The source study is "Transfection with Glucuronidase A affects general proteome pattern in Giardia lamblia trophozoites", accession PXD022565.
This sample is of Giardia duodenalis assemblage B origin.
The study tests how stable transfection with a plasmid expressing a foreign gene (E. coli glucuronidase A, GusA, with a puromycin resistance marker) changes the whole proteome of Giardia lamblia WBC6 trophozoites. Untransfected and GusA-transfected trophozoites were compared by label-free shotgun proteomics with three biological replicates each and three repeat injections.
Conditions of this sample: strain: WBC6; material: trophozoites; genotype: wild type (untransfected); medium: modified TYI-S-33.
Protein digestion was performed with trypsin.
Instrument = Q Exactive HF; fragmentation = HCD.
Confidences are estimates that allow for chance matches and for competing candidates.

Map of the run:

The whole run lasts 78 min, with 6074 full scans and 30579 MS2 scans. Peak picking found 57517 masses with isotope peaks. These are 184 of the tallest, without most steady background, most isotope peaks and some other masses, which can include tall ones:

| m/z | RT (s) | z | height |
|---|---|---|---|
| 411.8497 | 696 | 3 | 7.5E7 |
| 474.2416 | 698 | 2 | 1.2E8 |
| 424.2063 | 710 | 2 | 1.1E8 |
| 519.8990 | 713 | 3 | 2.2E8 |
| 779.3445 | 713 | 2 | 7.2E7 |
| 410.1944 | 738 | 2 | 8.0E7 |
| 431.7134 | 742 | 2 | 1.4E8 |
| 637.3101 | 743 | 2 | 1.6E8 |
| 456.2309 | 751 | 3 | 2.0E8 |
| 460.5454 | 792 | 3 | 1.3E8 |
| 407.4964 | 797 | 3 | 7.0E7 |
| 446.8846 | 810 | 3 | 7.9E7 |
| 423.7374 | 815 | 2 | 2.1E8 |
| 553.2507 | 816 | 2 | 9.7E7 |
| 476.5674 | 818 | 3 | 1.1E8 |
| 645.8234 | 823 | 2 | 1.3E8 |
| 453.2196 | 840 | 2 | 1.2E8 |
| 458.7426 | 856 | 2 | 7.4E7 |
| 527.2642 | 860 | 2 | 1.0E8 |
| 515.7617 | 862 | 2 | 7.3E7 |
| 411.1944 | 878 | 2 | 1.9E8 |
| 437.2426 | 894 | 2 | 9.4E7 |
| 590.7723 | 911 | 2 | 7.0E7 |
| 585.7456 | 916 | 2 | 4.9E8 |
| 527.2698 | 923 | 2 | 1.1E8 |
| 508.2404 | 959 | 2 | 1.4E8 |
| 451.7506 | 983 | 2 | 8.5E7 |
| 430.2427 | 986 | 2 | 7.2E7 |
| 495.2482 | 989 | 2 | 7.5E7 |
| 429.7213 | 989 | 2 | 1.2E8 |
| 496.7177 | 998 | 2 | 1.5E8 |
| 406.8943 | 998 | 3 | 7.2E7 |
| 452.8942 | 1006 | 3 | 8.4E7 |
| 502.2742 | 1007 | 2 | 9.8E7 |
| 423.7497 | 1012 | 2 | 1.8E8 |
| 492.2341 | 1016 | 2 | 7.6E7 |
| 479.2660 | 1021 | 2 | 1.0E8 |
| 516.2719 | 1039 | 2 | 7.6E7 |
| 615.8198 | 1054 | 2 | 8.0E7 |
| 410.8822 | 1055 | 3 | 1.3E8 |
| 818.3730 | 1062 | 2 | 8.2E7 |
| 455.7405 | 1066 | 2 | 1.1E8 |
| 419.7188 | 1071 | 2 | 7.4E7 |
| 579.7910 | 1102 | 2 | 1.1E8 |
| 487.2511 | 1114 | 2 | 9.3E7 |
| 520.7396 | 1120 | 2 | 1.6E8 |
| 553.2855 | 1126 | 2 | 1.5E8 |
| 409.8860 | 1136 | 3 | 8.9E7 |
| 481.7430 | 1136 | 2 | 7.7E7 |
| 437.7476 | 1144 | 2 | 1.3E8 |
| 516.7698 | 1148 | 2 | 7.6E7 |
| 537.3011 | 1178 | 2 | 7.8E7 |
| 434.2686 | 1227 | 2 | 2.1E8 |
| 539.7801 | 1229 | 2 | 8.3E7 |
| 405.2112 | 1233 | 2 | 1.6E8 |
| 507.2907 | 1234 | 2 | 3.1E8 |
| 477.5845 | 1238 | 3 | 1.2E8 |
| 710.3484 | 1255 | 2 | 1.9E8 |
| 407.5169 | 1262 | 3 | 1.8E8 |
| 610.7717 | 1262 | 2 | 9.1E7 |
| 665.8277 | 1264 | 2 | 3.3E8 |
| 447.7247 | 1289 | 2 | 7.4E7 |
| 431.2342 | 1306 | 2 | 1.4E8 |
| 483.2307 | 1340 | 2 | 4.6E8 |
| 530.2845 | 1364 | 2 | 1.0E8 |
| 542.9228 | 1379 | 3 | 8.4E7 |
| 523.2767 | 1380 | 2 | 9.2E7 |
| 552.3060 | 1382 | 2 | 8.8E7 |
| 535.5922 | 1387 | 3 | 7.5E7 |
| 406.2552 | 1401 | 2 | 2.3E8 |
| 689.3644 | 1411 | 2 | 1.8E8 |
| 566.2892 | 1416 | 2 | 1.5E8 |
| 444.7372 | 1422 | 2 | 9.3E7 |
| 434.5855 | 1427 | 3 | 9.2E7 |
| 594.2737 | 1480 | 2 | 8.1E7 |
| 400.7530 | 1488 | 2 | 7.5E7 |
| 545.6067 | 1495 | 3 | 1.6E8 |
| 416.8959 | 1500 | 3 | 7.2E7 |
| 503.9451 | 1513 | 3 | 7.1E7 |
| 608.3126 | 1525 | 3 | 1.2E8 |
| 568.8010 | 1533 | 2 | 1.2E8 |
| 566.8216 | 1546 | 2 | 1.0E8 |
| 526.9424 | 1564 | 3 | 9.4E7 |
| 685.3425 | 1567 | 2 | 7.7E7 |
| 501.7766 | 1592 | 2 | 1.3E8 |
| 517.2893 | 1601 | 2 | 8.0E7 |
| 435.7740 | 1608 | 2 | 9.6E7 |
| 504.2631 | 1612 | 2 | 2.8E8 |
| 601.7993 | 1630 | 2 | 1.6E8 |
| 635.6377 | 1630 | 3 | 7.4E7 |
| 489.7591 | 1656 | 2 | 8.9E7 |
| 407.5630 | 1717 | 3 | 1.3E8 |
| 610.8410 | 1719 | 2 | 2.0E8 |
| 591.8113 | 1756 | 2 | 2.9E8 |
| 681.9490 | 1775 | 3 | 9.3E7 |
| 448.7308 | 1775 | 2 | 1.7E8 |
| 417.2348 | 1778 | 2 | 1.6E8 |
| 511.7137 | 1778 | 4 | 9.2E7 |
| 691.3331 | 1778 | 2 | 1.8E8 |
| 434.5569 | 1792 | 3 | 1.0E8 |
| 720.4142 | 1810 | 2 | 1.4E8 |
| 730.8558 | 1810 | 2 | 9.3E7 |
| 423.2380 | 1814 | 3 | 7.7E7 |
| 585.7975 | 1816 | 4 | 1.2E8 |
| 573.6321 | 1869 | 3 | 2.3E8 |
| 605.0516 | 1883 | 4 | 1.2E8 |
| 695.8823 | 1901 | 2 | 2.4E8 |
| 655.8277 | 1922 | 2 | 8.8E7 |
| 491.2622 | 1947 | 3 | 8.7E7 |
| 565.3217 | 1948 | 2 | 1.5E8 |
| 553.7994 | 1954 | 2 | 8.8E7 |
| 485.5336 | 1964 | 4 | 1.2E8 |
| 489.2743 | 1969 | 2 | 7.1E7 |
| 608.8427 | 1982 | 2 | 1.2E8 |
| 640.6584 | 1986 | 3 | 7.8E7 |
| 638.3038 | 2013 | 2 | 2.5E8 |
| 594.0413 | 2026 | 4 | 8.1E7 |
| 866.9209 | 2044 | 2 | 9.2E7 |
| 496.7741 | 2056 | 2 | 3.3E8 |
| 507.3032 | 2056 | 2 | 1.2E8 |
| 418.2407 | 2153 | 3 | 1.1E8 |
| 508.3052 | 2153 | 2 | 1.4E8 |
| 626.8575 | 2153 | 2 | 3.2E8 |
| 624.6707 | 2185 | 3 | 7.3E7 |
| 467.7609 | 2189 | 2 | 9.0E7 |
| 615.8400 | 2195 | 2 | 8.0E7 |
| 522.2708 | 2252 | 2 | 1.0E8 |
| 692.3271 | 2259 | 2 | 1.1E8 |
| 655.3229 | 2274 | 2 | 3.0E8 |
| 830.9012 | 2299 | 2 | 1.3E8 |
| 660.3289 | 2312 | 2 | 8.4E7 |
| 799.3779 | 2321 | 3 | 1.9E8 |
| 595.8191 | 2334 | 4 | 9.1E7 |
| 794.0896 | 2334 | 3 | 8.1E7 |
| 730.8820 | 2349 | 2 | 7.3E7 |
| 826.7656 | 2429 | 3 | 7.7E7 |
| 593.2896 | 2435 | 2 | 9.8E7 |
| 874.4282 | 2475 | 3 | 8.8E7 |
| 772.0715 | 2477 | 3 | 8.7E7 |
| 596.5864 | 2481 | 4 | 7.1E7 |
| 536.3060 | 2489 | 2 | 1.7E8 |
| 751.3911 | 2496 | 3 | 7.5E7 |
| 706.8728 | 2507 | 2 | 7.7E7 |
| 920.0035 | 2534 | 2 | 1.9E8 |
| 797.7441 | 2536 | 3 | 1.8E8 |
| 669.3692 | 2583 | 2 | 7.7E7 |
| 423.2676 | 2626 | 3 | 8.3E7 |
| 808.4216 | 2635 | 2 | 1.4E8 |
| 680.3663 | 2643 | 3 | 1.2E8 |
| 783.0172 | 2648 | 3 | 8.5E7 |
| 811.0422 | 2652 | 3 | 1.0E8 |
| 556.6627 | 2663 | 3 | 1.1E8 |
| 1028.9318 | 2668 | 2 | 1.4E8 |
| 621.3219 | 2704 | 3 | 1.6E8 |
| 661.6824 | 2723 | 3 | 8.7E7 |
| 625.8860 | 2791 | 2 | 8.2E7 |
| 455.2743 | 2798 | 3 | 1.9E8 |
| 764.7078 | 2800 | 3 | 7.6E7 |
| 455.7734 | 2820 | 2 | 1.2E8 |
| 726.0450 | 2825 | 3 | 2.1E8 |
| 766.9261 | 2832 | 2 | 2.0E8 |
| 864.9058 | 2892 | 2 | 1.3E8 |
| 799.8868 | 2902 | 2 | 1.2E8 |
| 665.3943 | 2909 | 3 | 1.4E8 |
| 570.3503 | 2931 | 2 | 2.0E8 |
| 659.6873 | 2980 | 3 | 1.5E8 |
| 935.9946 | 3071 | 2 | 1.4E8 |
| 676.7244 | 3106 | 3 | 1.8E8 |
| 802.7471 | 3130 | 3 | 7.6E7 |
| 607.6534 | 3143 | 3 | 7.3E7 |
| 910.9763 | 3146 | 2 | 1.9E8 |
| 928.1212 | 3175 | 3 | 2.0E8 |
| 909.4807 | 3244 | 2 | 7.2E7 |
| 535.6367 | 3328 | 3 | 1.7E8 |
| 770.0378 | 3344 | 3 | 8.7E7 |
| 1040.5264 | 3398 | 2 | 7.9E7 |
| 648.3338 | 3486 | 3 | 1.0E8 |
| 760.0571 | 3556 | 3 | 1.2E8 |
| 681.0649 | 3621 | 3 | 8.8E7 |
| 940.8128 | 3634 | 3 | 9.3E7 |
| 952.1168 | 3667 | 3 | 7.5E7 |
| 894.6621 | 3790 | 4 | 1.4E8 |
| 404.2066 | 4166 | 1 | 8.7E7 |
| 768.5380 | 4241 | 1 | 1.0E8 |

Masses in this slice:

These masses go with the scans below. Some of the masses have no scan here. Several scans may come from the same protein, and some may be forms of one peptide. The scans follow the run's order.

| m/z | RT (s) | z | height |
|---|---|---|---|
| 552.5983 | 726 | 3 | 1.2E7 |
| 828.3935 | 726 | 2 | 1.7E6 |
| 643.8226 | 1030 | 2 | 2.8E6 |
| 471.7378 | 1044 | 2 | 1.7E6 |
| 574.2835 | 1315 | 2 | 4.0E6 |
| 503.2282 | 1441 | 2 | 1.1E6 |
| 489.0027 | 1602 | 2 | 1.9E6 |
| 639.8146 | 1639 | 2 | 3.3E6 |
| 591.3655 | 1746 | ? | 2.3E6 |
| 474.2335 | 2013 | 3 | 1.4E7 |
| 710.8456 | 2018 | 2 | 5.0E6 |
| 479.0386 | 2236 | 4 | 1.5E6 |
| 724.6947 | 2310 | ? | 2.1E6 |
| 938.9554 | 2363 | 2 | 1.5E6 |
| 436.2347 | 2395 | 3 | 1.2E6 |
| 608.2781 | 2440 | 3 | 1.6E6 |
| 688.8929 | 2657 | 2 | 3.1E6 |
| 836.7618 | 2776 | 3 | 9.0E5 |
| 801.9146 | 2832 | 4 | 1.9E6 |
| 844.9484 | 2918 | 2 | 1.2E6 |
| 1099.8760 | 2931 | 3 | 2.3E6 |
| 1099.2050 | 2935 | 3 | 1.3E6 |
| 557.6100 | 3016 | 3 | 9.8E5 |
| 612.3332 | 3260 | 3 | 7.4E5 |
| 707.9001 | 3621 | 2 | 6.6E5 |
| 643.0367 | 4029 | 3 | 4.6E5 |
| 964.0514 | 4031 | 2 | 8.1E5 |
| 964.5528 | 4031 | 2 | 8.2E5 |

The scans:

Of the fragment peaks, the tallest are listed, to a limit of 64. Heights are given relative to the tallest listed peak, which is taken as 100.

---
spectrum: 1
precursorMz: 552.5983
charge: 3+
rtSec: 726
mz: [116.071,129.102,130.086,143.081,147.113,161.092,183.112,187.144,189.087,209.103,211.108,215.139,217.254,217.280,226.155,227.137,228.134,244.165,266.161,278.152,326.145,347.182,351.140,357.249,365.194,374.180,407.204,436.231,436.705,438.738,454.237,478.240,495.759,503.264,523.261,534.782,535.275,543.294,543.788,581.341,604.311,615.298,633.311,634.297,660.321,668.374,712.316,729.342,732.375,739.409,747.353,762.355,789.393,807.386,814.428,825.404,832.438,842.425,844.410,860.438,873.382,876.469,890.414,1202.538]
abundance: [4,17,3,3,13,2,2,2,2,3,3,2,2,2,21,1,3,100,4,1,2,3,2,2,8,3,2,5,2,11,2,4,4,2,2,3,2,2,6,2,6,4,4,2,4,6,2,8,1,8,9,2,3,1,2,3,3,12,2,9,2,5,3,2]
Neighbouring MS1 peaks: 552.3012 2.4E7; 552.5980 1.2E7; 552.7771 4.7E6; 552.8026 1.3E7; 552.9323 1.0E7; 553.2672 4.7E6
Call: STHKPSDNGQTC(cam)VPK
Assignment confidence: near certain, 99%
Fragment ions:
- 129.10: y1-H2O
- 130.09: y1-NH3
- 147.11: y1
- 161.09: a2
- 189.09: b2
- 226.16: y2-H2O
- 227.14: y2-NH3
- 244.17: y2
- 266.16: internal HK
- 326.15: b3
- 436.23: b4-H2O
- 454.24: b4
- 503.26: y4
- 604.31: y5
- 732.38: y6
- 789.39: y7
- 1202.54: y11
Apparently also in the isolation window: LNHASHSIPK, charge 2, m/z 552.30; its peaks: b2 228.13, y3 357.25, b3 365.19, b5 523.26, y5 581.34, b6 660.32, y6 668.37, y7 739.41, b7 747.35, b8 860.44, y8 876.47

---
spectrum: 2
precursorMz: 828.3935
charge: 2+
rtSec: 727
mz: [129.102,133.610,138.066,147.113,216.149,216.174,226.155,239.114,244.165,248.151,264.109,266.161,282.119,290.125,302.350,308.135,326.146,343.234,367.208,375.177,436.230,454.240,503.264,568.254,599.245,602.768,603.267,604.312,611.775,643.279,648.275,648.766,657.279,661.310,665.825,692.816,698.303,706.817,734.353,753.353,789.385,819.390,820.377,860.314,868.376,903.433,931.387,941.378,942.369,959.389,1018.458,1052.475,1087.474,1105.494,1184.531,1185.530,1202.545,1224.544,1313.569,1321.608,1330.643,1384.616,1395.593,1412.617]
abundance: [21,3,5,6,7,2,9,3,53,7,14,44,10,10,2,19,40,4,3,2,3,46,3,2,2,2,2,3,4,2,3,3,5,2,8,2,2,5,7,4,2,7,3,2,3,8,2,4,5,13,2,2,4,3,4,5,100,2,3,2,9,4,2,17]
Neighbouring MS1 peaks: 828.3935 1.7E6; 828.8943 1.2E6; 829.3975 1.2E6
Same neutral mass as scan 1, at another charge and at about the same time. Recurring here: that scan's b3, b4, y1, y2, y4, y5, y7 and y11.
Call: STHKPSDNGQTC(cam)VPK
Assignment confidence: near certain, 99%
Fragment ions:
- 129.10: y1-H2O
- 147.11: y1
- 226.16: y2-H2O
- 239.11: internal TH
- 244.17: y2
- 266.16: internal HK
- 308.14: b3-H2O
- 326.15: b3
- 343.23: y3
- 367.21: internal THK
- 436.23: b4-H2O
- 454.24: b4
- 503.26: y4
- 568.25: b11-H2O(2+)
- 599.25: internal PSDNGQ
- 604.31: y5
- 648.28: b12-H2O(2+)
- 648.77: b12-NH3(2+)
- 657.28: b12(2+)
- 665.83: y12(2+)
- 698.30: b13-NH3(2+)
- 706.82: b13(2+)
- 734.35: y13(2+)
- 753.35: b7
- 789.39: y7
- 819.39: p-H2O(2+)
- 903.43: y8
- 1018.46: y9
- 1052.48: b10
- 1087.47: y10-H2O
- 1105.49: y10
- 1184.53: y11-H2O
- 1185.53: y11-NH3
- 1202.55: y11
- 1330.64: y12
- 1395.59: b13-NH3
- 1412.62: b13

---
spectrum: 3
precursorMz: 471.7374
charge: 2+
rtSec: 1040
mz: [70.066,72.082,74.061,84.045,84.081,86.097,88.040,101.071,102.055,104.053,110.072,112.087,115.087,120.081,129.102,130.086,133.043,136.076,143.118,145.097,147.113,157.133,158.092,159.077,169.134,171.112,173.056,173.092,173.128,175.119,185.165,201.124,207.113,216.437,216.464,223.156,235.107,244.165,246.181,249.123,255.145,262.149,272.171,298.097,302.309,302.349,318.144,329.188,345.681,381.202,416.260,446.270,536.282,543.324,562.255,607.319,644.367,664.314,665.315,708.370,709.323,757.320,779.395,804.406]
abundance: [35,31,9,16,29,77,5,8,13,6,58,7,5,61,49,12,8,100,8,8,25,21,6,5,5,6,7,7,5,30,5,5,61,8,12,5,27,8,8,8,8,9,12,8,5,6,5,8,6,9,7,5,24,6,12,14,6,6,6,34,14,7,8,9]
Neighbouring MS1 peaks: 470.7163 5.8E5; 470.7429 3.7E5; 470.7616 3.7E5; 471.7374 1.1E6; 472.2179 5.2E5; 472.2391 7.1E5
Call: YATATYPR
Assignment confidence: near certain, 99%
Source protein: EF-hand domain-containing protein (QR46_2117, A0A132NV02)
Fragment ions:
- 70.07: P immonium
- 74.06: T immonium
- 112.09: R-NH3 immonium
- 136.08: Y immonium
- 158.09: y1-NH3
- 175.12: y1
- 207.11: a2
- 235.11: b2
- 255.15: y2-NH3
- 272.17: y2
- 318.14: b3-H2O
- 345.68: y6-H2O(2+)
- 381.20: y7-H2O(2+)
- 536.28: y4
- 607.32: y5
- 708.37: y6

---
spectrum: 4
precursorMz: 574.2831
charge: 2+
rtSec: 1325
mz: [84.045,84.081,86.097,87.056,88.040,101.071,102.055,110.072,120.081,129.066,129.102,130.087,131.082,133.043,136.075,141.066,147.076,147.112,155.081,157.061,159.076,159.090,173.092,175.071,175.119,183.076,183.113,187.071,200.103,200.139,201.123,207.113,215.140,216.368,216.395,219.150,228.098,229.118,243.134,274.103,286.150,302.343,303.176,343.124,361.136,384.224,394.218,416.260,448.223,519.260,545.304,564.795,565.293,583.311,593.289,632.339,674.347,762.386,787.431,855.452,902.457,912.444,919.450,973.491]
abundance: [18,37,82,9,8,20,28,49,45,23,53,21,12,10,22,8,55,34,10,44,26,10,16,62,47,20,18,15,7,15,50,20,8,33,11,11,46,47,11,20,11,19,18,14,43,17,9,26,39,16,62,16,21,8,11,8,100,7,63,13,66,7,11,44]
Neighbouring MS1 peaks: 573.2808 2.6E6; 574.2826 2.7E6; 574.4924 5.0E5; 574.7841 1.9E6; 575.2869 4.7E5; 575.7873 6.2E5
Call: SSADLEEIQR
Assignment confidence: near certain, 99%
Fragment ions:
- 84.05: E-H2O immonium
- 86.10: L/I immonium
- 88.04: D immonium
- 101.07: Q immonium
- 102.06: E immonium
- 131.08: internal SA-CO
- 141.07: internal SA-H2O
- 147.08: a2
- 157.06: b2-H2O
- 159.08: internal SA
- 175.07: b2
- 175.12: y1
- 187.07: internal AD
- 215.14: internal LE-CO
- 228.10: b3-H2O
- 243.13: internal LE
- 274.10: internal SAD
- 286.15: y2-NH3
- 303.18: y2
- 343.12: b4-H2O
- 361.14: b4
- 394.22: y6(2+)
- 416.26: y3
- 545.30: y4
- 674.35: y5
- 787.43: y6
- 902.46: y7
- 973.49: y8
Apparently also in the isolation window: VETGELAPGM(ox)K, charge 2, m/z 574.29; its peaks: y1 147.11, b2 229.12, y4 448.22, y5 519.26, y6 632.34, y9 919.45

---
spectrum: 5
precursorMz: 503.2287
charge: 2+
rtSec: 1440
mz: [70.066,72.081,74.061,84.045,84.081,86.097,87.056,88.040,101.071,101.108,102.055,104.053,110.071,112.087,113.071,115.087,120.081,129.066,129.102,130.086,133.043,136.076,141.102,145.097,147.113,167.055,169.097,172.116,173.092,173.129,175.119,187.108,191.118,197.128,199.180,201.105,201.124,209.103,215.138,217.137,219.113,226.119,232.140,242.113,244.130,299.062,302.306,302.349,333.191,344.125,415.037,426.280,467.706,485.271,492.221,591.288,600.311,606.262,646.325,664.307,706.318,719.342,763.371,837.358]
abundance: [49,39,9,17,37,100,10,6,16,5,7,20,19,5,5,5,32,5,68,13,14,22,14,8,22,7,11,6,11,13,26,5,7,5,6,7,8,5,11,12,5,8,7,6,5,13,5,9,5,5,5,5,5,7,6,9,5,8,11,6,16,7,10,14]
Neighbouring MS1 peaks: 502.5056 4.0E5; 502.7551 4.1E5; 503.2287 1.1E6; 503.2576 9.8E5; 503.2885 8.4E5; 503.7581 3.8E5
Call: APMDVMEGR
Assignment confidence: near certain, 99%
Fragment ions:
- 70.07: P immonium
- 72.08: V immonium
- 84.05: E-H2O immonium
- 88.04: D immonium
- 102.06: E immonium
- 104.05: M immonium
- 112.09: R-NH3 immonium
- 141.10: a2
- 169.10: b2
- 175.12: y1
- 232.14: y2
- 344.13: internal PMD
- 467.71: y8(2+)
- 492.22: y4
- 591.29: y5
- 706.32: y6
- 837.36: y7

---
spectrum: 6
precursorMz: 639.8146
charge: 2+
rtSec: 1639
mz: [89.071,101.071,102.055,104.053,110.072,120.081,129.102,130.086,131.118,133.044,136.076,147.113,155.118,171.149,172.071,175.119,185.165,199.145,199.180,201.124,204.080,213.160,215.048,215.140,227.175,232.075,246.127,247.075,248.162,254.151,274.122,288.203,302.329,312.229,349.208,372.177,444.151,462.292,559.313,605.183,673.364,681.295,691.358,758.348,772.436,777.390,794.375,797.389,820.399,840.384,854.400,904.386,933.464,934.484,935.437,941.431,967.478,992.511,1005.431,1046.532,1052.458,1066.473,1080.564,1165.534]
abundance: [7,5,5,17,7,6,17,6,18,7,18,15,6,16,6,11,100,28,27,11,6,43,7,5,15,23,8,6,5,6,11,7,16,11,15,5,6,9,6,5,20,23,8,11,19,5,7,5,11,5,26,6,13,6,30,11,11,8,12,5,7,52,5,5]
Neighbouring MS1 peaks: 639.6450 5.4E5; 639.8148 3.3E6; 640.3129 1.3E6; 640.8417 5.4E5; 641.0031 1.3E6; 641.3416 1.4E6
Call: LVMDENDITTK
Assignment confidence: near certain, 99%
Fragment ions:
- 102.06: E immonium
- 104.05: M immonium
- 129.10: y1-H2O
- 130.09: y1-NH3
- 147.11: y1
- 185.17: a2
- 213.16: b2
- 215.14: internal IT
- 247.08: internal MD
- 248.16: y2
- 349.21: y3
- 462.29: y4
- 559.31: y5-H2O
- 673.36: y6-H2O
- 691.36: y6
- 820.40: y7
- 935.44: y8
- 1066.47: y9
- 1165.53: y10

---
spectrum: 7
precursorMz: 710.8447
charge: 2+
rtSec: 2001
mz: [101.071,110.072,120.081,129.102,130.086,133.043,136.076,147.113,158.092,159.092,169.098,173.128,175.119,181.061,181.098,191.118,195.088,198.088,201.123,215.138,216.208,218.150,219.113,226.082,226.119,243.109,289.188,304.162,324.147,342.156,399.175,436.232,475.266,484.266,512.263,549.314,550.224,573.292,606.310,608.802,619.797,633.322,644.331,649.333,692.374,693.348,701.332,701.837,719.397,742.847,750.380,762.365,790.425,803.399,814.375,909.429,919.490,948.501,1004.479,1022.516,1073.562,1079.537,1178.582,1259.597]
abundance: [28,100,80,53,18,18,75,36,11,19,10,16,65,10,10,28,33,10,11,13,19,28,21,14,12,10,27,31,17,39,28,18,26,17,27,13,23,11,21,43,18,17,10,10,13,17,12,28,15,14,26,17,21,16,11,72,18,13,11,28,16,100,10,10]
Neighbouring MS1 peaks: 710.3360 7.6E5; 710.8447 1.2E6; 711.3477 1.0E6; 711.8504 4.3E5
Call: FGHGIFETVEER
Assignment confidence: near certain, 99%
Fragment ions:
- 110.07: H immonium
- 120.08: F immonium
- 158.09: y1-NH3
- 173.13: internal TV-CO
- 175.12: y1
- 195.09: internal GH
- 201.12: internal TV
- 304.16: y2
- 324.15: b3-H2O
- 342.16: b3
- 399.18: b4
- 484.27: a5
- 512.26: b5
- 608.80: y10(2+)
- 633.32: y5
- 701.84: p-H2O(2+)
- 762.37: y6
- 909.43: y7
- 1022.52: y8
- 1079.54: y9

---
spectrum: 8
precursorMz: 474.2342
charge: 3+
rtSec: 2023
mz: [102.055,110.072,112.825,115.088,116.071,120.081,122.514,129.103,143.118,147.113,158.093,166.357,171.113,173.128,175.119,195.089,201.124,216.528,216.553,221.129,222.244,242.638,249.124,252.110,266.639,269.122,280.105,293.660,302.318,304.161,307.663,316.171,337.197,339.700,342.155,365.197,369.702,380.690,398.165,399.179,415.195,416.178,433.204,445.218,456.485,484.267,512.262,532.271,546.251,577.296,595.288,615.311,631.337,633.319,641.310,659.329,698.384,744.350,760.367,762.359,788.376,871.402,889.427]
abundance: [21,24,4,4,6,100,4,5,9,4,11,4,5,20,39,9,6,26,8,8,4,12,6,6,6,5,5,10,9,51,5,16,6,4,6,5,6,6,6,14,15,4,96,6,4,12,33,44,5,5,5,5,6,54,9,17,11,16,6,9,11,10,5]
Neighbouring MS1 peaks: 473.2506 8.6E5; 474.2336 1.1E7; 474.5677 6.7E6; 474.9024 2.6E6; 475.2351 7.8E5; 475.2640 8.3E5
Same neutral mass as scan 7, in a different charge state and at about the same time. Shared peaks include that scan's b3, b4, b5, y1, y2, y5 and y6.
Call: FGHGIFETVEER
Assignment confidence: near certain, 99%
Fragment ions:
- 102.06: E immonium
- 110.07: H immonium
- 120.08: F immonium
- 143.12: internal GI-CO
- 158.09: y1-NH3
- 171.11: internal GI
- 173.13: internal TV-CO
- 175.12: y1
- 195.09: internal GH
- 201.12: internal TV
- 252.11: internal GHG
- 266.64: y4(2+)
- 304.16: y2
- 342.16: b3
- 399.18: b4
- 415.20: y3-H2O
- 416.18: y3-NH3
- 433.20: y3
- 445.22: b8(2+)
- 484.27: a5
- 512.26: b5
- 532.27: y4
- 615.31: y5-H2O
- 631.34: a6
- 633.32: y5
- 641.31: b6-H2O
- 659.33: b6
- 744.35: y6-H2O
- 762.36: y6
- 788.38: b7
- 871.40: b8-H2O
- 889.43: b8

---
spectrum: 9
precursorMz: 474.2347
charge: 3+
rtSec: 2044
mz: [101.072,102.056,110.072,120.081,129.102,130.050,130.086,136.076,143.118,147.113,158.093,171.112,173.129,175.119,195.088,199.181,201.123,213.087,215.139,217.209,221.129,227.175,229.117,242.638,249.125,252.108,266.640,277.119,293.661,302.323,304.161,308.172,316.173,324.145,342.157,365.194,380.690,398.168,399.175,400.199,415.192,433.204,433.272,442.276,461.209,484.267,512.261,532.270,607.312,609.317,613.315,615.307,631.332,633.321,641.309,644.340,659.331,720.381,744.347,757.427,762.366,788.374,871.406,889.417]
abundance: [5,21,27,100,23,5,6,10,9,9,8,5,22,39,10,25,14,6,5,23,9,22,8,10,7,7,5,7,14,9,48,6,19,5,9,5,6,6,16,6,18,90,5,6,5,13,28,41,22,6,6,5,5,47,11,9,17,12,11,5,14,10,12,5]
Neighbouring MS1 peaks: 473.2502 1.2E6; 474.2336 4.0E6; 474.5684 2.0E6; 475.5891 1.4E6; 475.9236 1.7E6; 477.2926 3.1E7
The same precursor as scan 8 and at about the same time. Recurring here: that scan's b8, y1, y2, y3, y4, y4(2+), y5 and y6.
Call: FGHGIFETVEER
Assignment confidence: near certain, 99%
Fragment ions:
- 102.06: E immonium
- 110.07: H immonium
- 120.08: F immonium
- 143.12: internal GI-CO
- 158.09: y1-NH3
- 171.11: internal GI
- 173.13: internal TV-CO
- 175.12: y1
- 195.09: internal GH
- 201.12: internal TV
- 229.12: internal VE
- 249.13: internal FE-CO
- 252.11: internal GHG
- 266.64: y4(2+)
- 277.12: internal FE
- 304.16: y2
- 308.17: internal HGI
- 324.15: b3-H2O
- 342.16: b3
- 365.19: internal GHGI
- 399.18: b4
- 415.19: y3-H2O
- 433.20: y3
- 484.27: a5
- 512.26: b5
- 532.27: y4
- 615.31: y5-H2O
- 631.33: a6
- 633.32: y5
- 659.33: b6
- 744.35: y6-H2O
- 762.37: y6
- 788.37: b7
- 871.41: b8-H2O
- 889.42: b8

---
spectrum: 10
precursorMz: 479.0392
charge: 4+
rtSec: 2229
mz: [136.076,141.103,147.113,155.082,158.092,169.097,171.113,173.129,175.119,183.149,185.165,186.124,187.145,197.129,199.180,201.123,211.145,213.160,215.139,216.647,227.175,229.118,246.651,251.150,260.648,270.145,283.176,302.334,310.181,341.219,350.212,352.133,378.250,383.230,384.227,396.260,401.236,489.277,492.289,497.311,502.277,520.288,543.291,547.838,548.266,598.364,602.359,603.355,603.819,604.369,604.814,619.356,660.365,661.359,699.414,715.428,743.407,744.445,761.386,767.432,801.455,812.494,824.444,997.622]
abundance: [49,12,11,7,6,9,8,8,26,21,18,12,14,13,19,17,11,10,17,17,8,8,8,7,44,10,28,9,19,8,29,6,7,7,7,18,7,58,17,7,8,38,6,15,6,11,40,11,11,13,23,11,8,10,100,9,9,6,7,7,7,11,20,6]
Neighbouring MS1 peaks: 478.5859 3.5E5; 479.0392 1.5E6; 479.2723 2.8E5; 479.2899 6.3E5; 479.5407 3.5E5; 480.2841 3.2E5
Call: PATLHVVTPGKLPLGSVAR
Assignment confidence: near certain, 99%
Source protein: tyrosine--tRNA ligase (QR46_2982, A0A132NSL1)
Fragment ions:
- 141.10: a2
- 155.08: internal PG
- 158.09: y1-NH3
- 169.10: b2
- 171.11: internal LG
- 173.13: internal VT-CO
- 175.12: y1
- 183.15: internal LP-CO
- 186.12: internal GK
- 187.15: internal TL-CO
- 197.13: internal TL-H2O
- 201.12: internal VT
- 211.15: internal LP
- 215.14: internal TL
- 251.15: internal LH
- 260.65: b5(2+)
- 270.15: b3
- 283.18: internal PGK
- 310.18: b6(2+)
- 350.21: y7(2+)
- 383.23: b4
- 384.23: internal TPGK
- 396.26: internal PGKL
- 401.24: b8-H2O(2+)
- 489.28: y5
- 502.28: b5-H2O
- 520.29: b5
- 547.84: y11(2+)
- 598.36: y12(2+)
- 602.36: y6
- 619.36: b6
- 699.41: y7
- 801.46: b8-H2O
- 812.49: y8
- 997.62: y10

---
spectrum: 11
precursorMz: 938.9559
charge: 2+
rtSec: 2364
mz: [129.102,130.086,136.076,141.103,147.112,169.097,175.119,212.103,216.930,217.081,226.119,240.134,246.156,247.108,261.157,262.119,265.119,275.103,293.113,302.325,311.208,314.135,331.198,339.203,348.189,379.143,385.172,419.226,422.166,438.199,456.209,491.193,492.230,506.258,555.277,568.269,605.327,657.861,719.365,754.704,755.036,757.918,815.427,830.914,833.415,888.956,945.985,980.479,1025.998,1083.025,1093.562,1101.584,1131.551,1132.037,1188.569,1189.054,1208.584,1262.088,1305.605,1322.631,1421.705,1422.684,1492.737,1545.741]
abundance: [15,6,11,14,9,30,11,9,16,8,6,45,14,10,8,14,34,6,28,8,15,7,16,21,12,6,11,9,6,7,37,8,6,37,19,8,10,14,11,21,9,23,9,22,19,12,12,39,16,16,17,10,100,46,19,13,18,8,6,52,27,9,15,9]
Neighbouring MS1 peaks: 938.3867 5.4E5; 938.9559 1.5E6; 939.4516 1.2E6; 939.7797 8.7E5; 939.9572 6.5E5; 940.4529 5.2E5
Call: TDPAAVNDIFNNVSASNK
Assignment confidence: near certain, 99%
Source protein: EF-hand domain-containing protein (QR46_2117, A0A132NV02)
Fragment ions:
- 129.10: y1-H2O
- 130.09: y1-NH3
- 147.11: y1
- 217.08: b2
- 240.13: internal PAA
- 261.16: y2
- 314.14: b3
- 339.20: internal PAAV
- 348.19: y3
- 385.17: b4
- 419.23: y4
- 438.20: b5-H2O
- 456.21: b5
- 506.26: y5
- 555.28: b6
- 568.27: internal PAAVND
- 605.33: y6
- 719.37: y7
- 830.91: y16(2+)
- 833.42: y8
- 980.48: y9
- 1093.56: y10
- 1208.58: y11
- 1305.61: y12-NH3
- 1322.63: y12
- 1421.71: y13
- 1492.74: y14

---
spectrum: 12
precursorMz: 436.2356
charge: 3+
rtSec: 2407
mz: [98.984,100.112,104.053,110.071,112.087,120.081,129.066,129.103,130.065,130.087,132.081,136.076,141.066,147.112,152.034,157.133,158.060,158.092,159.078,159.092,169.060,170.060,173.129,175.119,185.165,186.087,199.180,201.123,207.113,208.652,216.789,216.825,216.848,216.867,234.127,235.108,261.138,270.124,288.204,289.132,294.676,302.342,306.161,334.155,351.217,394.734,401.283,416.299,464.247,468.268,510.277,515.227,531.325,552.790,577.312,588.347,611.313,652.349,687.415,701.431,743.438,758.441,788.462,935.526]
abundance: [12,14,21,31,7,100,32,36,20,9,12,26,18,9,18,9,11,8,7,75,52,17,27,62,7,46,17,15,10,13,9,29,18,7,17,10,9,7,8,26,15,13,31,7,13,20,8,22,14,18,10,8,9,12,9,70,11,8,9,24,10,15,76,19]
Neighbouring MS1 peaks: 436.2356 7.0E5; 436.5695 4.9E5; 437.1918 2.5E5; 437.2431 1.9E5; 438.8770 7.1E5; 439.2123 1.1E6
Call: GQWFSIGDLKR
Assignment confidence: near certain, 99%
Source protein: EF-hand domain-containing protein (QR46_2117, A0A132NV02)
Fragment ions:
- 112.09: R-NH3 immonium
- 120.08: F immonium
- 158.09: a2
- 159.09: W immonium
- 169.06: b2-NH3
- 173.13: internal SI-CO
- 175.12: y1
- 186.09: b2
- 201.12: internal SI
- 207.11: internal FS-CO
- 208.65: y3(2+)
- 235.11: internal FS
- 294.68: y5(2+)
- 306.16: internal WF-CO
- 334.16: internal WF
- 351.22: y6(2+)
- 394.73: y7(2+)
- 416.30: y3
- 468.27: y8(2+)
- 531.33: y4
- 552.79: y9-NH3(2+)
- 588.35: y5
- 701.43: y6
- 788.46: y7
- 935.53: y8

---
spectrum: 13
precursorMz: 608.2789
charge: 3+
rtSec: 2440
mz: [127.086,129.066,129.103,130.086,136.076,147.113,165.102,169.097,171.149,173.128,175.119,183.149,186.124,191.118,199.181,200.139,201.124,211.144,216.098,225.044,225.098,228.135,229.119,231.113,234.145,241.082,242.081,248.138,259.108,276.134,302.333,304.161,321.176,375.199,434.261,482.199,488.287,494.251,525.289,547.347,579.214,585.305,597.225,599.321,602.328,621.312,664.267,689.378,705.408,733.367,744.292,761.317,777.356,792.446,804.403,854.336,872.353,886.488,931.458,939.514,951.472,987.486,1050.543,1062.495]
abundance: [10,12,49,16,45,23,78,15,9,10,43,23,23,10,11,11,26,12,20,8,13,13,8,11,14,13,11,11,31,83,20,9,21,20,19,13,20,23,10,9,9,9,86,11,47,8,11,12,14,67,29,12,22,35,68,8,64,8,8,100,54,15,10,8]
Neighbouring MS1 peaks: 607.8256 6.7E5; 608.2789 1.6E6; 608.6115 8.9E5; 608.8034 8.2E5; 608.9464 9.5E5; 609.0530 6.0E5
Call: HSQEDFQFAMNLAER
Assignment confidence: near certain, 99%
Fragment ions:
- 175.12: y1
- 225.10: b2
- 304.16: y2
- 375.20: y3
- 482.20: b4
- 488.29: y4
- 579.21: b5-H2O
- 585.31: y5-NH3
- 597.23: b5
- 602.33: y5
- 733.37: y6
- 744.29: b6
- 804.40: y7
- 854.34: b7-H2O
- 872.35: b7
- 951.47: y8
- 1062.50: y9-NH3

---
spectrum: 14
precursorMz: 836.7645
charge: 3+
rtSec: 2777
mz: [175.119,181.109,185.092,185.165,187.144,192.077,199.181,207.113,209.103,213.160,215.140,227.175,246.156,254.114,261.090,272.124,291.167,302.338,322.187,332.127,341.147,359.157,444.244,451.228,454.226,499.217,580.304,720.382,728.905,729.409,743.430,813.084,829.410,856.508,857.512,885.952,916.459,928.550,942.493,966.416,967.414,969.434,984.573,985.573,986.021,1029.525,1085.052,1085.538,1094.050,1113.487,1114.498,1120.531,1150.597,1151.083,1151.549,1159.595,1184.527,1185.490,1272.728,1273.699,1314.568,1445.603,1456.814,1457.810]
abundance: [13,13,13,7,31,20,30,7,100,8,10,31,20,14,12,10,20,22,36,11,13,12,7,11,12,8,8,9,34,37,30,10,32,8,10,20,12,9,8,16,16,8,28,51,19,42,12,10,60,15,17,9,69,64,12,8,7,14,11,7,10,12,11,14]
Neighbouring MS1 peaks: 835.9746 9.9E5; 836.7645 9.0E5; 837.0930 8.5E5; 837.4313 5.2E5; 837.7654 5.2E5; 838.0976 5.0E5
Call: AHIESSILPSAQDLEETLENRR
Assignment confidence: very likely, 90%
Fragment ions:
- 175.12: y1
- 181.11: a2
- 209.10: b2
- 322.19: b3
- 451.23: b4
- 499.22: internal PSAQD
- 580.30: y9(2+)
- 813.08: y21(3+)
- 829.41: y14(2+)
- 885.95: y15(2+)
- 942.49: y16(2+)
- 1029.53: y18(2+)
- 1085.05: y19-H2O(2+)
- 1085.54: y19-NH3(2+)
- 1094.05: y19(2+)
- 1150.60: y20(2+)
- 1159.60: y9
Apparently also in the isolation window: TIPSSSIGALPILESGK, charge 2, m/z 835.47; its peaks: b2 215.14, y3 291.17, y7 743.43, y8 856.51, y10 984.57

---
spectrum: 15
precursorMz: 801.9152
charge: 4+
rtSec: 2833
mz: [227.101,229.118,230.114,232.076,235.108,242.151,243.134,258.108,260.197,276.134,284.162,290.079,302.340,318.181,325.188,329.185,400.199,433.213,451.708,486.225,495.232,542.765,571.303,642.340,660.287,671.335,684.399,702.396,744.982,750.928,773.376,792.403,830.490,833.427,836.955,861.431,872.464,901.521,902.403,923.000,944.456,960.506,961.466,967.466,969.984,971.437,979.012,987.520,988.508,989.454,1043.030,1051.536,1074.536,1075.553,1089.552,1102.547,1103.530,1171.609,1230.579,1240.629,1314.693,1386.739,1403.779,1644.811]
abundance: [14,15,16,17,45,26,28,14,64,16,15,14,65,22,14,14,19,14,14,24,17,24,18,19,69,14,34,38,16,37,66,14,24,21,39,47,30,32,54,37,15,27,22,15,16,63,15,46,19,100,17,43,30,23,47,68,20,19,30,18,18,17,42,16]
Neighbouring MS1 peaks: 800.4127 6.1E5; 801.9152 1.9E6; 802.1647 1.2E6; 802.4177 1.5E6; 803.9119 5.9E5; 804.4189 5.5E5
Call: no confident match

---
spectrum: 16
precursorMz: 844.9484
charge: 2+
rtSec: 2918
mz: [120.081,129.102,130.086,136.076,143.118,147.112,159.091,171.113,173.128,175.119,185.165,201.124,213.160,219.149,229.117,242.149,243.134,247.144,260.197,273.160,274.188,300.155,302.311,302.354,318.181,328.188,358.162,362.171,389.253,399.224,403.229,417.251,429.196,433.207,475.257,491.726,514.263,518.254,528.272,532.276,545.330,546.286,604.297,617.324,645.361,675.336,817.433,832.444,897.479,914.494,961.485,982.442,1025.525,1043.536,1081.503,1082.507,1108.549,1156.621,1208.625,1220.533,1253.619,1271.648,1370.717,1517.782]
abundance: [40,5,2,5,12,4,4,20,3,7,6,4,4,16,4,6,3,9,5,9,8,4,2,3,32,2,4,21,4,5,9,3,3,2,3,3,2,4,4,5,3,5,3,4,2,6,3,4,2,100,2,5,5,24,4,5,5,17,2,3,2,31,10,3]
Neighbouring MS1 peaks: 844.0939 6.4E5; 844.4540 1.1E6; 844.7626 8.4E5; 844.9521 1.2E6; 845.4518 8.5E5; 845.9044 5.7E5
Call: none found
Seems to contain ions of: VLEC(cam)HGSQAVLQVFEGTEGLDIK, charge 3, m/z 843.76; its peaks: y1 147.11, b2 213.16, y2 260.20, y5 545.33, y8 832.44, y9 961.49, b9 982.44, b10 1081.50, y10 1108.55

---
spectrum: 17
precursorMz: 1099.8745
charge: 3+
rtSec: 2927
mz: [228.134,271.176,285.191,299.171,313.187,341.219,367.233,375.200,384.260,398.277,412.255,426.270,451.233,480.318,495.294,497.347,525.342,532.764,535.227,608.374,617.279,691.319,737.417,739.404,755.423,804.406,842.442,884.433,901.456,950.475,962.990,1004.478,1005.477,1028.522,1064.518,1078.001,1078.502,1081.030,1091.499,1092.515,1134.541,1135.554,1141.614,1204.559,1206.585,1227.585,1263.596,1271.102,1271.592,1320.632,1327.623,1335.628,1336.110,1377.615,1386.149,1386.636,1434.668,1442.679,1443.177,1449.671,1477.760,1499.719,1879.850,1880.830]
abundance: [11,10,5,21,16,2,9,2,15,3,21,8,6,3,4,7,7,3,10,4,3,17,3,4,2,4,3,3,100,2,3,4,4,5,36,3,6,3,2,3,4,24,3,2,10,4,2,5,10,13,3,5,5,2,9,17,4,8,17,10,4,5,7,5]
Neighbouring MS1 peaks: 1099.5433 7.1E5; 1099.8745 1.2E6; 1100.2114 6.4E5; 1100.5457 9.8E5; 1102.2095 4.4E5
Call: VGAAILTESGEIFKGC(cam)NVENAAYPIGVC(cam)AER picked at isotope +2
Assignment confidence: near certain, 98%
Fragment ions:
- 228.13: b3
- 271.18: a4
- 299.17: b4
- 313.19: internal GAAI
- 367.23: internal PIGV
- 375.20: y3
- 384.26: a5
- 412.26: b5
- 451.23: y8(2+)
- 497.35: a6
- 525.34: b6
- 532.76: y9(2+)
- 535.23: y4
- 608.37: b7-H2O
- 617.28: y5-NH3
- 691.32: y6
- 737.42: b8-H2O
- 755.42: b8
- 804.41: y7
- 884.43: y8-NH3
- 901.46: y8
- 1004.48: y18(2+)
- 1028.52: b11
- 1064.52: y9
- 1078.00: y19(2+)
- 1078.50: y19(2+) iso1
- 1081.03: b21(2+)
- 1134.54: y20(2+)
- 1135.55: y10
- 1141.61: b12
- 1206.59: y11
- 1227.59: y22(2+)
- 1271.10: y23(2+)
- 1320.63: y12
- 1335.63: y24(2+)
- 1377.62: y25-NH3(2+)
- 1386.15: y25(2+)
- 1442.68: y26(2+)
- 1443.18: y26(2+) iso1
- 1449.67: y13
- 1879.85: y17

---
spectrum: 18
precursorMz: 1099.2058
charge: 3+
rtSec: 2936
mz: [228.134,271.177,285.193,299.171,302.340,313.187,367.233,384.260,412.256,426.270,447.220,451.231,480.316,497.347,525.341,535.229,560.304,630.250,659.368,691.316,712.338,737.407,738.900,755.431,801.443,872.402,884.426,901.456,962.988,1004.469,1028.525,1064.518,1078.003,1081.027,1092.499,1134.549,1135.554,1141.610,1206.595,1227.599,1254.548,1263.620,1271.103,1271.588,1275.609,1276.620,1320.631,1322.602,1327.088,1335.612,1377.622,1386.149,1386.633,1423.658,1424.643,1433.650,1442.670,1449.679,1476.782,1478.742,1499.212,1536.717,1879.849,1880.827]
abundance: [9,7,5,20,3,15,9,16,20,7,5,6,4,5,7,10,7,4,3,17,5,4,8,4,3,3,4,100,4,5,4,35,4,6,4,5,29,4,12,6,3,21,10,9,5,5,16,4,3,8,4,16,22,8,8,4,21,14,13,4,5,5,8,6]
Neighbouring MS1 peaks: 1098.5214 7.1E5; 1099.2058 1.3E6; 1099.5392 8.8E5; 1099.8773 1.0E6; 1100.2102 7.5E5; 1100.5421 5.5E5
Call: VGAAILTESGEIFKGC(cam)NVENAAYPIGVC(cam)AER
Assignment confidence: near certain, 99%
Fragment ions:
- 228.13: b3
- 271.18: a4
- 299.17: b4
- 313.19: internal GAAI
- 367.23: internal PIGV
- 384.26: a5
- 412.26: b5
- 451.23: y8(2+)
- 497.35: a6
- 525.34: b6
- 535.23: y4
- 691.32: y6
- 737.41: b15(2+)
- 755.43: b8
- 884.43: y8-NH3
- 901.46: y8
- 1004.47: y18(2+)
- 1028.53: b11
- 1064.52: y9
- 1078.00: y19(2+)
- 1081.03: b21(2+)
- 1134.55: y20(2+)
- 1135.55: y10
- 1141.61: b12
- 1206.60: y11
- 1271.10: y23(2+)
- 1320.63: y12
- 1327.09: y24-NH3(2+)
- 1335.61: y24(2+)
- 1377.62: y25-NH3(2+)
- 1386.15: y25(2+)
- 1442.67: y26(2+)
- 1449.68: y13
- 1499.21: y27(2+)
- 1879.85: y17

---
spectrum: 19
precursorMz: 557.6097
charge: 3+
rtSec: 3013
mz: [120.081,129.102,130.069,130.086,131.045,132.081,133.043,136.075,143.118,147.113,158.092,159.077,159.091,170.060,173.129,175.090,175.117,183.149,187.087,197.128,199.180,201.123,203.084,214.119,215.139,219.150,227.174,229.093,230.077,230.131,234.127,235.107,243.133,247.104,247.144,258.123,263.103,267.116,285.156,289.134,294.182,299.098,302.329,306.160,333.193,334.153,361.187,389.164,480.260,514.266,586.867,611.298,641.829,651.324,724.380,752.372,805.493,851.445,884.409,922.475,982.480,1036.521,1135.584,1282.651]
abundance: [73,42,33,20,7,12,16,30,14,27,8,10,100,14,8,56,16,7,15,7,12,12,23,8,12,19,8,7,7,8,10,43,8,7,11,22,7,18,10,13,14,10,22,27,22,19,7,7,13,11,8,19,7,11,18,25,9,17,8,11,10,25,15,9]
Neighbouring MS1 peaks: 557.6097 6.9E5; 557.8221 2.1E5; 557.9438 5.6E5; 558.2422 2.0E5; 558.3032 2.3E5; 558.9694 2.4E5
Call: MAWFVNAVTHGYFK
Assignment confidence: near certain, 99%
Fragment ions:
- 120.08: F immonium
- 129.10: y1-H2O
- 130.09: y1-NH3
- 136.08: Y immonium
- 147.11: y1
- 159.09: W immonium
- 173.13: internal VT-CO
- 175.09: a2
- 201.12: internal VT
- 203.08: b2
- 214.12: internal VN
- 219.15: internal FV-CO
- 247.14: internal FV
- 258.12: internal AW
- 285.16: internal VNA
- 294.18: y2
- 306.16: internal WF-CO
- 334.15: internal WF
- 361.19: internal FVN
- 389.16: b3
- 514.27: y4
- 641.83: y11(2+)
- 651.32: y5
- 752.37: y6
- 851.45: y7
- 922.48: y8
- 1036.52: y9
- 1135.58: y10
- 1282.65: y11

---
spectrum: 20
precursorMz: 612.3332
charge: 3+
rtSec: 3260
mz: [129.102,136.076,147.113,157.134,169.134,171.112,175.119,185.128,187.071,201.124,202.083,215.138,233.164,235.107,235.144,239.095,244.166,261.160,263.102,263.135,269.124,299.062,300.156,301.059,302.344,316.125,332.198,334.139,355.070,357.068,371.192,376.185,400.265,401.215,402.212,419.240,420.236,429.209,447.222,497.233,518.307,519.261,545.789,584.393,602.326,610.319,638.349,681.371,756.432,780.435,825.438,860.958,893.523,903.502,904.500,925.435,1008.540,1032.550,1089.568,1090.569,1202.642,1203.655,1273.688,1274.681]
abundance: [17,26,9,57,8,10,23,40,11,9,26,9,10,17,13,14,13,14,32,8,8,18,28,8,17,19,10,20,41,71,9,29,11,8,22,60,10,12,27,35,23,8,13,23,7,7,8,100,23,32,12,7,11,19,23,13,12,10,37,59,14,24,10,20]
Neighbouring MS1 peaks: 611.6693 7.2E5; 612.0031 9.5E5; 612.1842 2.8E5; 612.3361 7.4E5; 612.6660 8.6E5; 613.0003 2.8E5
Call: IADFLALGEFGDALRPK picked at isotope +2
Assignment confidence: very likely, 90%
Source protein: EF-hand domain-containing protein (QR46_2117, A0A132NV02)
Fragment ions:
- 129.10: y1-H2O
- 147.11: y1
- 157.13: a2
- 185.13: b2
- 244.17: y2
- 300.16: b3
- 332.20: internal FLA
- 334.14: internal ADF
- 371.19: internal ALGE
- 376.19: internal DFL
- 400.27: y3
- 429.21: b4-H2O
- 447.22: b4
- 584.39: y5
- 756.43: y7
- 903.50: y8
- 904.50: y8 iso1
- 1032.55: y9
- 1089.57: y10
- 1090.57: y10 iso1
- 1202.64: y11
- 1203.66: y11 iso1
- 1273.69: y12
- 1274.68: y12 iso1

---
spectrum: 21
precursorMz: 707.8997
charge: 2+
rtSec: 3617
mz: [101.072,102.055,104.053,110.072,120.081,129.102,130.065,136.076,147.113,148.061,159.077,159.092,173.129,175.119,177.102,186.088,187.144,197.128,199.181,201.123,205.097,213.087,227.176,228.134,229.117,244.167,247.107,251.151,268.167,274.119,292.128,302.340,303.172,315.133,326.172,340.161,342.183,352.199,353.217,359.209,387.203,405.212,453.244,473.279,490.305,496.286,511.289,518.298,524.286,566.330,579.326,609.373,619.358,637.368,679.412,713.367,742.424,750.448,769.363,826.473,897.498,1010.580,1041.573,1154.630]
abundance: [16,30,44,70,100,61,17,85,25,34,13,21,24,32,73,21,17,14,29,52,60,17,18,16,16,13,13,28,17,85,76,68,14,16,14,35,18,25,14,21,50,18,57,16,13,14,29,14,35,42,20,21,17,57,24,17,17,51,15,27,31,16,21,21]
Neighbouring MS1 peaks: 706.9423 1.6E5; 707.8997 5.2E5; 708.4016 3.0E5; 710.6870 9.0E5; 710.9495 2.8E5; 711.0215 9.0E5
Call: GFSLLAITTHIIE
Assignment confidence: near certain, 99%
Source protein: NTF2 domain-containing protein (QR46_0756, A0A132NYR7)
Fragment ions:
- 102.06: E immonium
- 110.07: H immonium
- 120.08: F immonium
- 148.06: y1
- 177.10: a2
- 205.10: b2
- 274.12: b3-H2O
- 292.13: b3
- 340.16: internal TTH
- 352.20: internal THI
- 387.20: b4-H2O
- 405.21: b4
- 453.24: internal ITTH
- 490.31: a5
- 511.29: y4
- 518.30: b5
- 826.47: y7
- 897.50: y8
- 1010.58: y9
- 1041.57: b10

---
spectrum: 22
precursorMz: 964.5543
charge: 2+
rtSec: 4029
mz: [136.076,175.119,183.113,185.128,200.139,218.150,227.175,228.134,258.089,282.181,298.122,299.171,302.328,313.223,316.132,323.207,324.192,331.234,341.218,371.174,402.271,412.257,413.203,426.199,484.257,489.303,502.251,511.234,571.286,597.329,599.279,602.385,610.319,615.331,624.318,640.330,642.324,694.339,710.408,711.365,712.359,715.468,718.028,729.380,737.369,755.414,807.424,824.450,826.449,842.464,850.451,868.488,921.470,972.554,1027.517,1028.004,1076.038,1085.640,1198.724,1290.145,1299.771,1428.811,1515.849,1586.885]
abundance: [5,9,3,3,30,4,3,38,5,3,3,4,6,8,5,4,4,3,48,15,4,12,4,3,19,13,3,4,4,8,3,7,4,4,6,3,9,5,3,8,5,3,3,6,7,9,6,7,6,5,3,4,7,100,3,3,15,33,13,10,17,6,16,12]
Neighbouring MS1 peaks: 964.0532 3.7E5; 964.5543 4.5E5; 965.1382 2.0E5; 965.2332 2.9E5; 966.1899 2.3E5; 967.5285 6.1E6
Call: NLLASETLLPC(cam)IISALAK picked at isotope +1
Assignment confidence: near certain, 99%
Source protein: tyrosine--tRNA ligase (QR46_2982, A0A132NSL1)
Fragment ions:
- 185.13: internal LA
- 200.14: a2
- 218.15: y2
- 227.18: internal LL
- 228.13: b2
- 258.09: internal PC(cam)
- 313.22: a3
- 323.21: b3-H2O
- 324.19: b3-NH3
- 331.23: y3
- 341.22: b3
- 371.17: internal LPC(cam)
- 402.27: y4
- 412.26: b4
- 484.26: internal LLPC(cam)
- 489.30: y5
- 602.39: y6
- 610.32: b6-H2O
- 642.32: internal PC(cam)IISA
- 711.37: b7-H2O
- 715.47: y7
- 729.38: b7
- 824.45: b8-H2O
- 842.46: b8
- 972.55: y9
- 1085.64: y10
- 1198.72: y11
- 1299.77: y12
- 1428.81: y13
- 1515.85: y14
- 1586.89: y15

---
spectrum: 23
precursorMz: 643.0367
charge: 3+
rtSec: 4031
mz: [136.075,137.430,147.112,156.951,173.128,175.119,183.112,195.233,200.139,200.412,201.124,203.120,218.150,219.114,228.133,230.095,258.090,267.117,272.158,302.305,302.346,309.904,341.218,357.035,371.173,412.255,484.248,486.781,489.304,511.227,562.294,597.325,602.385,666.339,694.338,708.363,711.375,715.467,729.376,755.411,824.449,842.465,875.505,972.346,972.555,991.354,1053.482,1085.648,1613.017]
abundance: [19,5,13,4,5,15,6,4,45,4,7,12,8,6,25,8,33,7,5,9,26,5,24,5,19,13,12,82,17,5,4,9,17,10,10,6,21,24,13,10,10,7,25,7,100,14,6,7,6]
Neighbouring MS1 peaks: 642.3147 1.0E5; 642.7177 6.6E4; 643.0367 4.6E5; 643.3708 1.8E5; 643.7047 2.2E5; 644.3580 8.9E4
Call: NLLASETLLPC(cam)IISALAK
Assignment confidence: near certain, 99%
Source protein: tyrosine--tRNA ligase (QR46_2982, A0A132NSL1)
Fragment ions:
- 147.11: y1
- 200.14: a2
- 201.12: y2-NH3
- 218.15: y2
- 228.13: b2
- 230.10: internal PC(cam)-CO
- 258.09: internal PC(cam)
- 272.16: internal LAS
- 341.22: b3
- 371.17: internal LPC(cam)
- 412.26: b4
- 486.78: y9(2+)
- 489.30: y5
- 602.39: y6
- 711.38: b7-H2O
- 715.47: y7
- 729.38: b7
- 824.45: b8-H2O
- 842.47: b8
- 875.51: y8
- 972.56: y9
- 1085.65: y10

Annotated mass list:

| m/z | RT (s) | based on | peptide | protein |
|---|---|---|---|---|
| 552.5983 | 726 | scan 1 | STHKPSDNGQTC(cam)VPK | - |
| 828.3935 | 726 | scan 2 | STHKPSDNGQTC(cam)VPK | - |
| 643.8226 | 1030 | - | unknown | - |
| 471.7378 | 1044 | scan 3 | YATATYPR | EF-hand domain-containing protein (A0A132NV02) |
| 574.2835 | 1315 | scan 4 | SSADLEEIQR | - |
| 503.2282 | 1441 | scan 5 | APMDVMEGR | - |
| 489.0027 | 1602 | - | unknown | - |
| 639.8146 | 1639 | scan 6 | LVMDENDITTK | - |
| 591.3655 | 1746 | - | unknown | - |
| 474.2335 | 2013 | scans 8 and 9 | FGHGIFETVEER | - |
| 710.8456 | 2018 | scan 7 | FGHGIFETVEER | - |
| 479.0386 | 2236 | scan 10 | PATLHVVTPGKLPLGSVAR | tyrosine--tRNA ligase (A0A132NSL1) |
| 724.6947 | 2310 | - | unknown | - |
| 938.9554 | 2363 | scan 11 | TDPAAVNDIFNNVSASNK | EF-hand domain-containing protein (A0A132NV02) |
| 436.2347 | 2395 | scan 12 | GQWFSIGDLKR | EF-hand domain-containing protein (A0A132NV02) |
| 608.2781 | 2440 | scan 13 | HSQEDFQFAMNLAER | - |
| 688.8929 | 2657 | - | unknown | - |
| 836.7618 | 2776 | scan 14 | AHIESSILPSAQDLEETLENRR | - |
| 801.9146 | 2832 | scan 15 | unknown | - |
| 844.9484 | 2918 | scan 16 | unknown | - |
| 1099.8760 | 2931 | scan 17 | VGAAILTESGEIFKGC(cam)NVENAAYPIGVC(cam)AER picked at isotope +2 | - |
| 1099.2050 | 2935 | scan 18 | VGAAILTESGEIFKGC(cam)NVENAAYPIGVC(cam)AER | - |
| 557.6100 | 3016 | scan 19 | MAWFVNAVTHGYFK | - |
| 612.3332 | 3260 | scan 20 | IADFLALGEFGDALRPK picked at isotope +2 | EF-hand domain-containing protein (A0A132NV02) |
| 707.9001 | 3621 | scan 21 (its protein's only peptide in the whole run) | GFSLLAITTHIIE | NTF2 domain-containing protein (A0A132NYR7) (rests on one peptide) |
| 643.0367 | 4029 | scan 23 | NLLASETLLPC(cam)IISALAK | tyrosine--tRNA ligase (A0A132NSL1) |
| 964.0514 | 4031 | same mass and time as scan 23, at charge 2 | NLLASETLLPC(cam)IISALAK | tyrosine--tRNA ligase (A0A132NSL1) |
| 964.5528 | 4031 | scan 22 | NLLASETLLPC(cam)IISALAK picked at isotope +1 | tyrosine--tRNA ligase (A0A132NSL1) |

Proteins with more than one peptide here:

- Scans 3, 11, 12 and 20: 4 peptides of EF-hand domain-containing protein (QR46_2117, A0A132NV02). These scans cover residues 88-95, 608-624, 756-773 and 797-807 of its 1081 residues.
- Scans 10, 22 and 23: 2 peptides of tyrosine--tRNA ligase (QR46_2982, A0A132NSL1). These scans cover residues 13-31 and 128-145 of its 337 residues.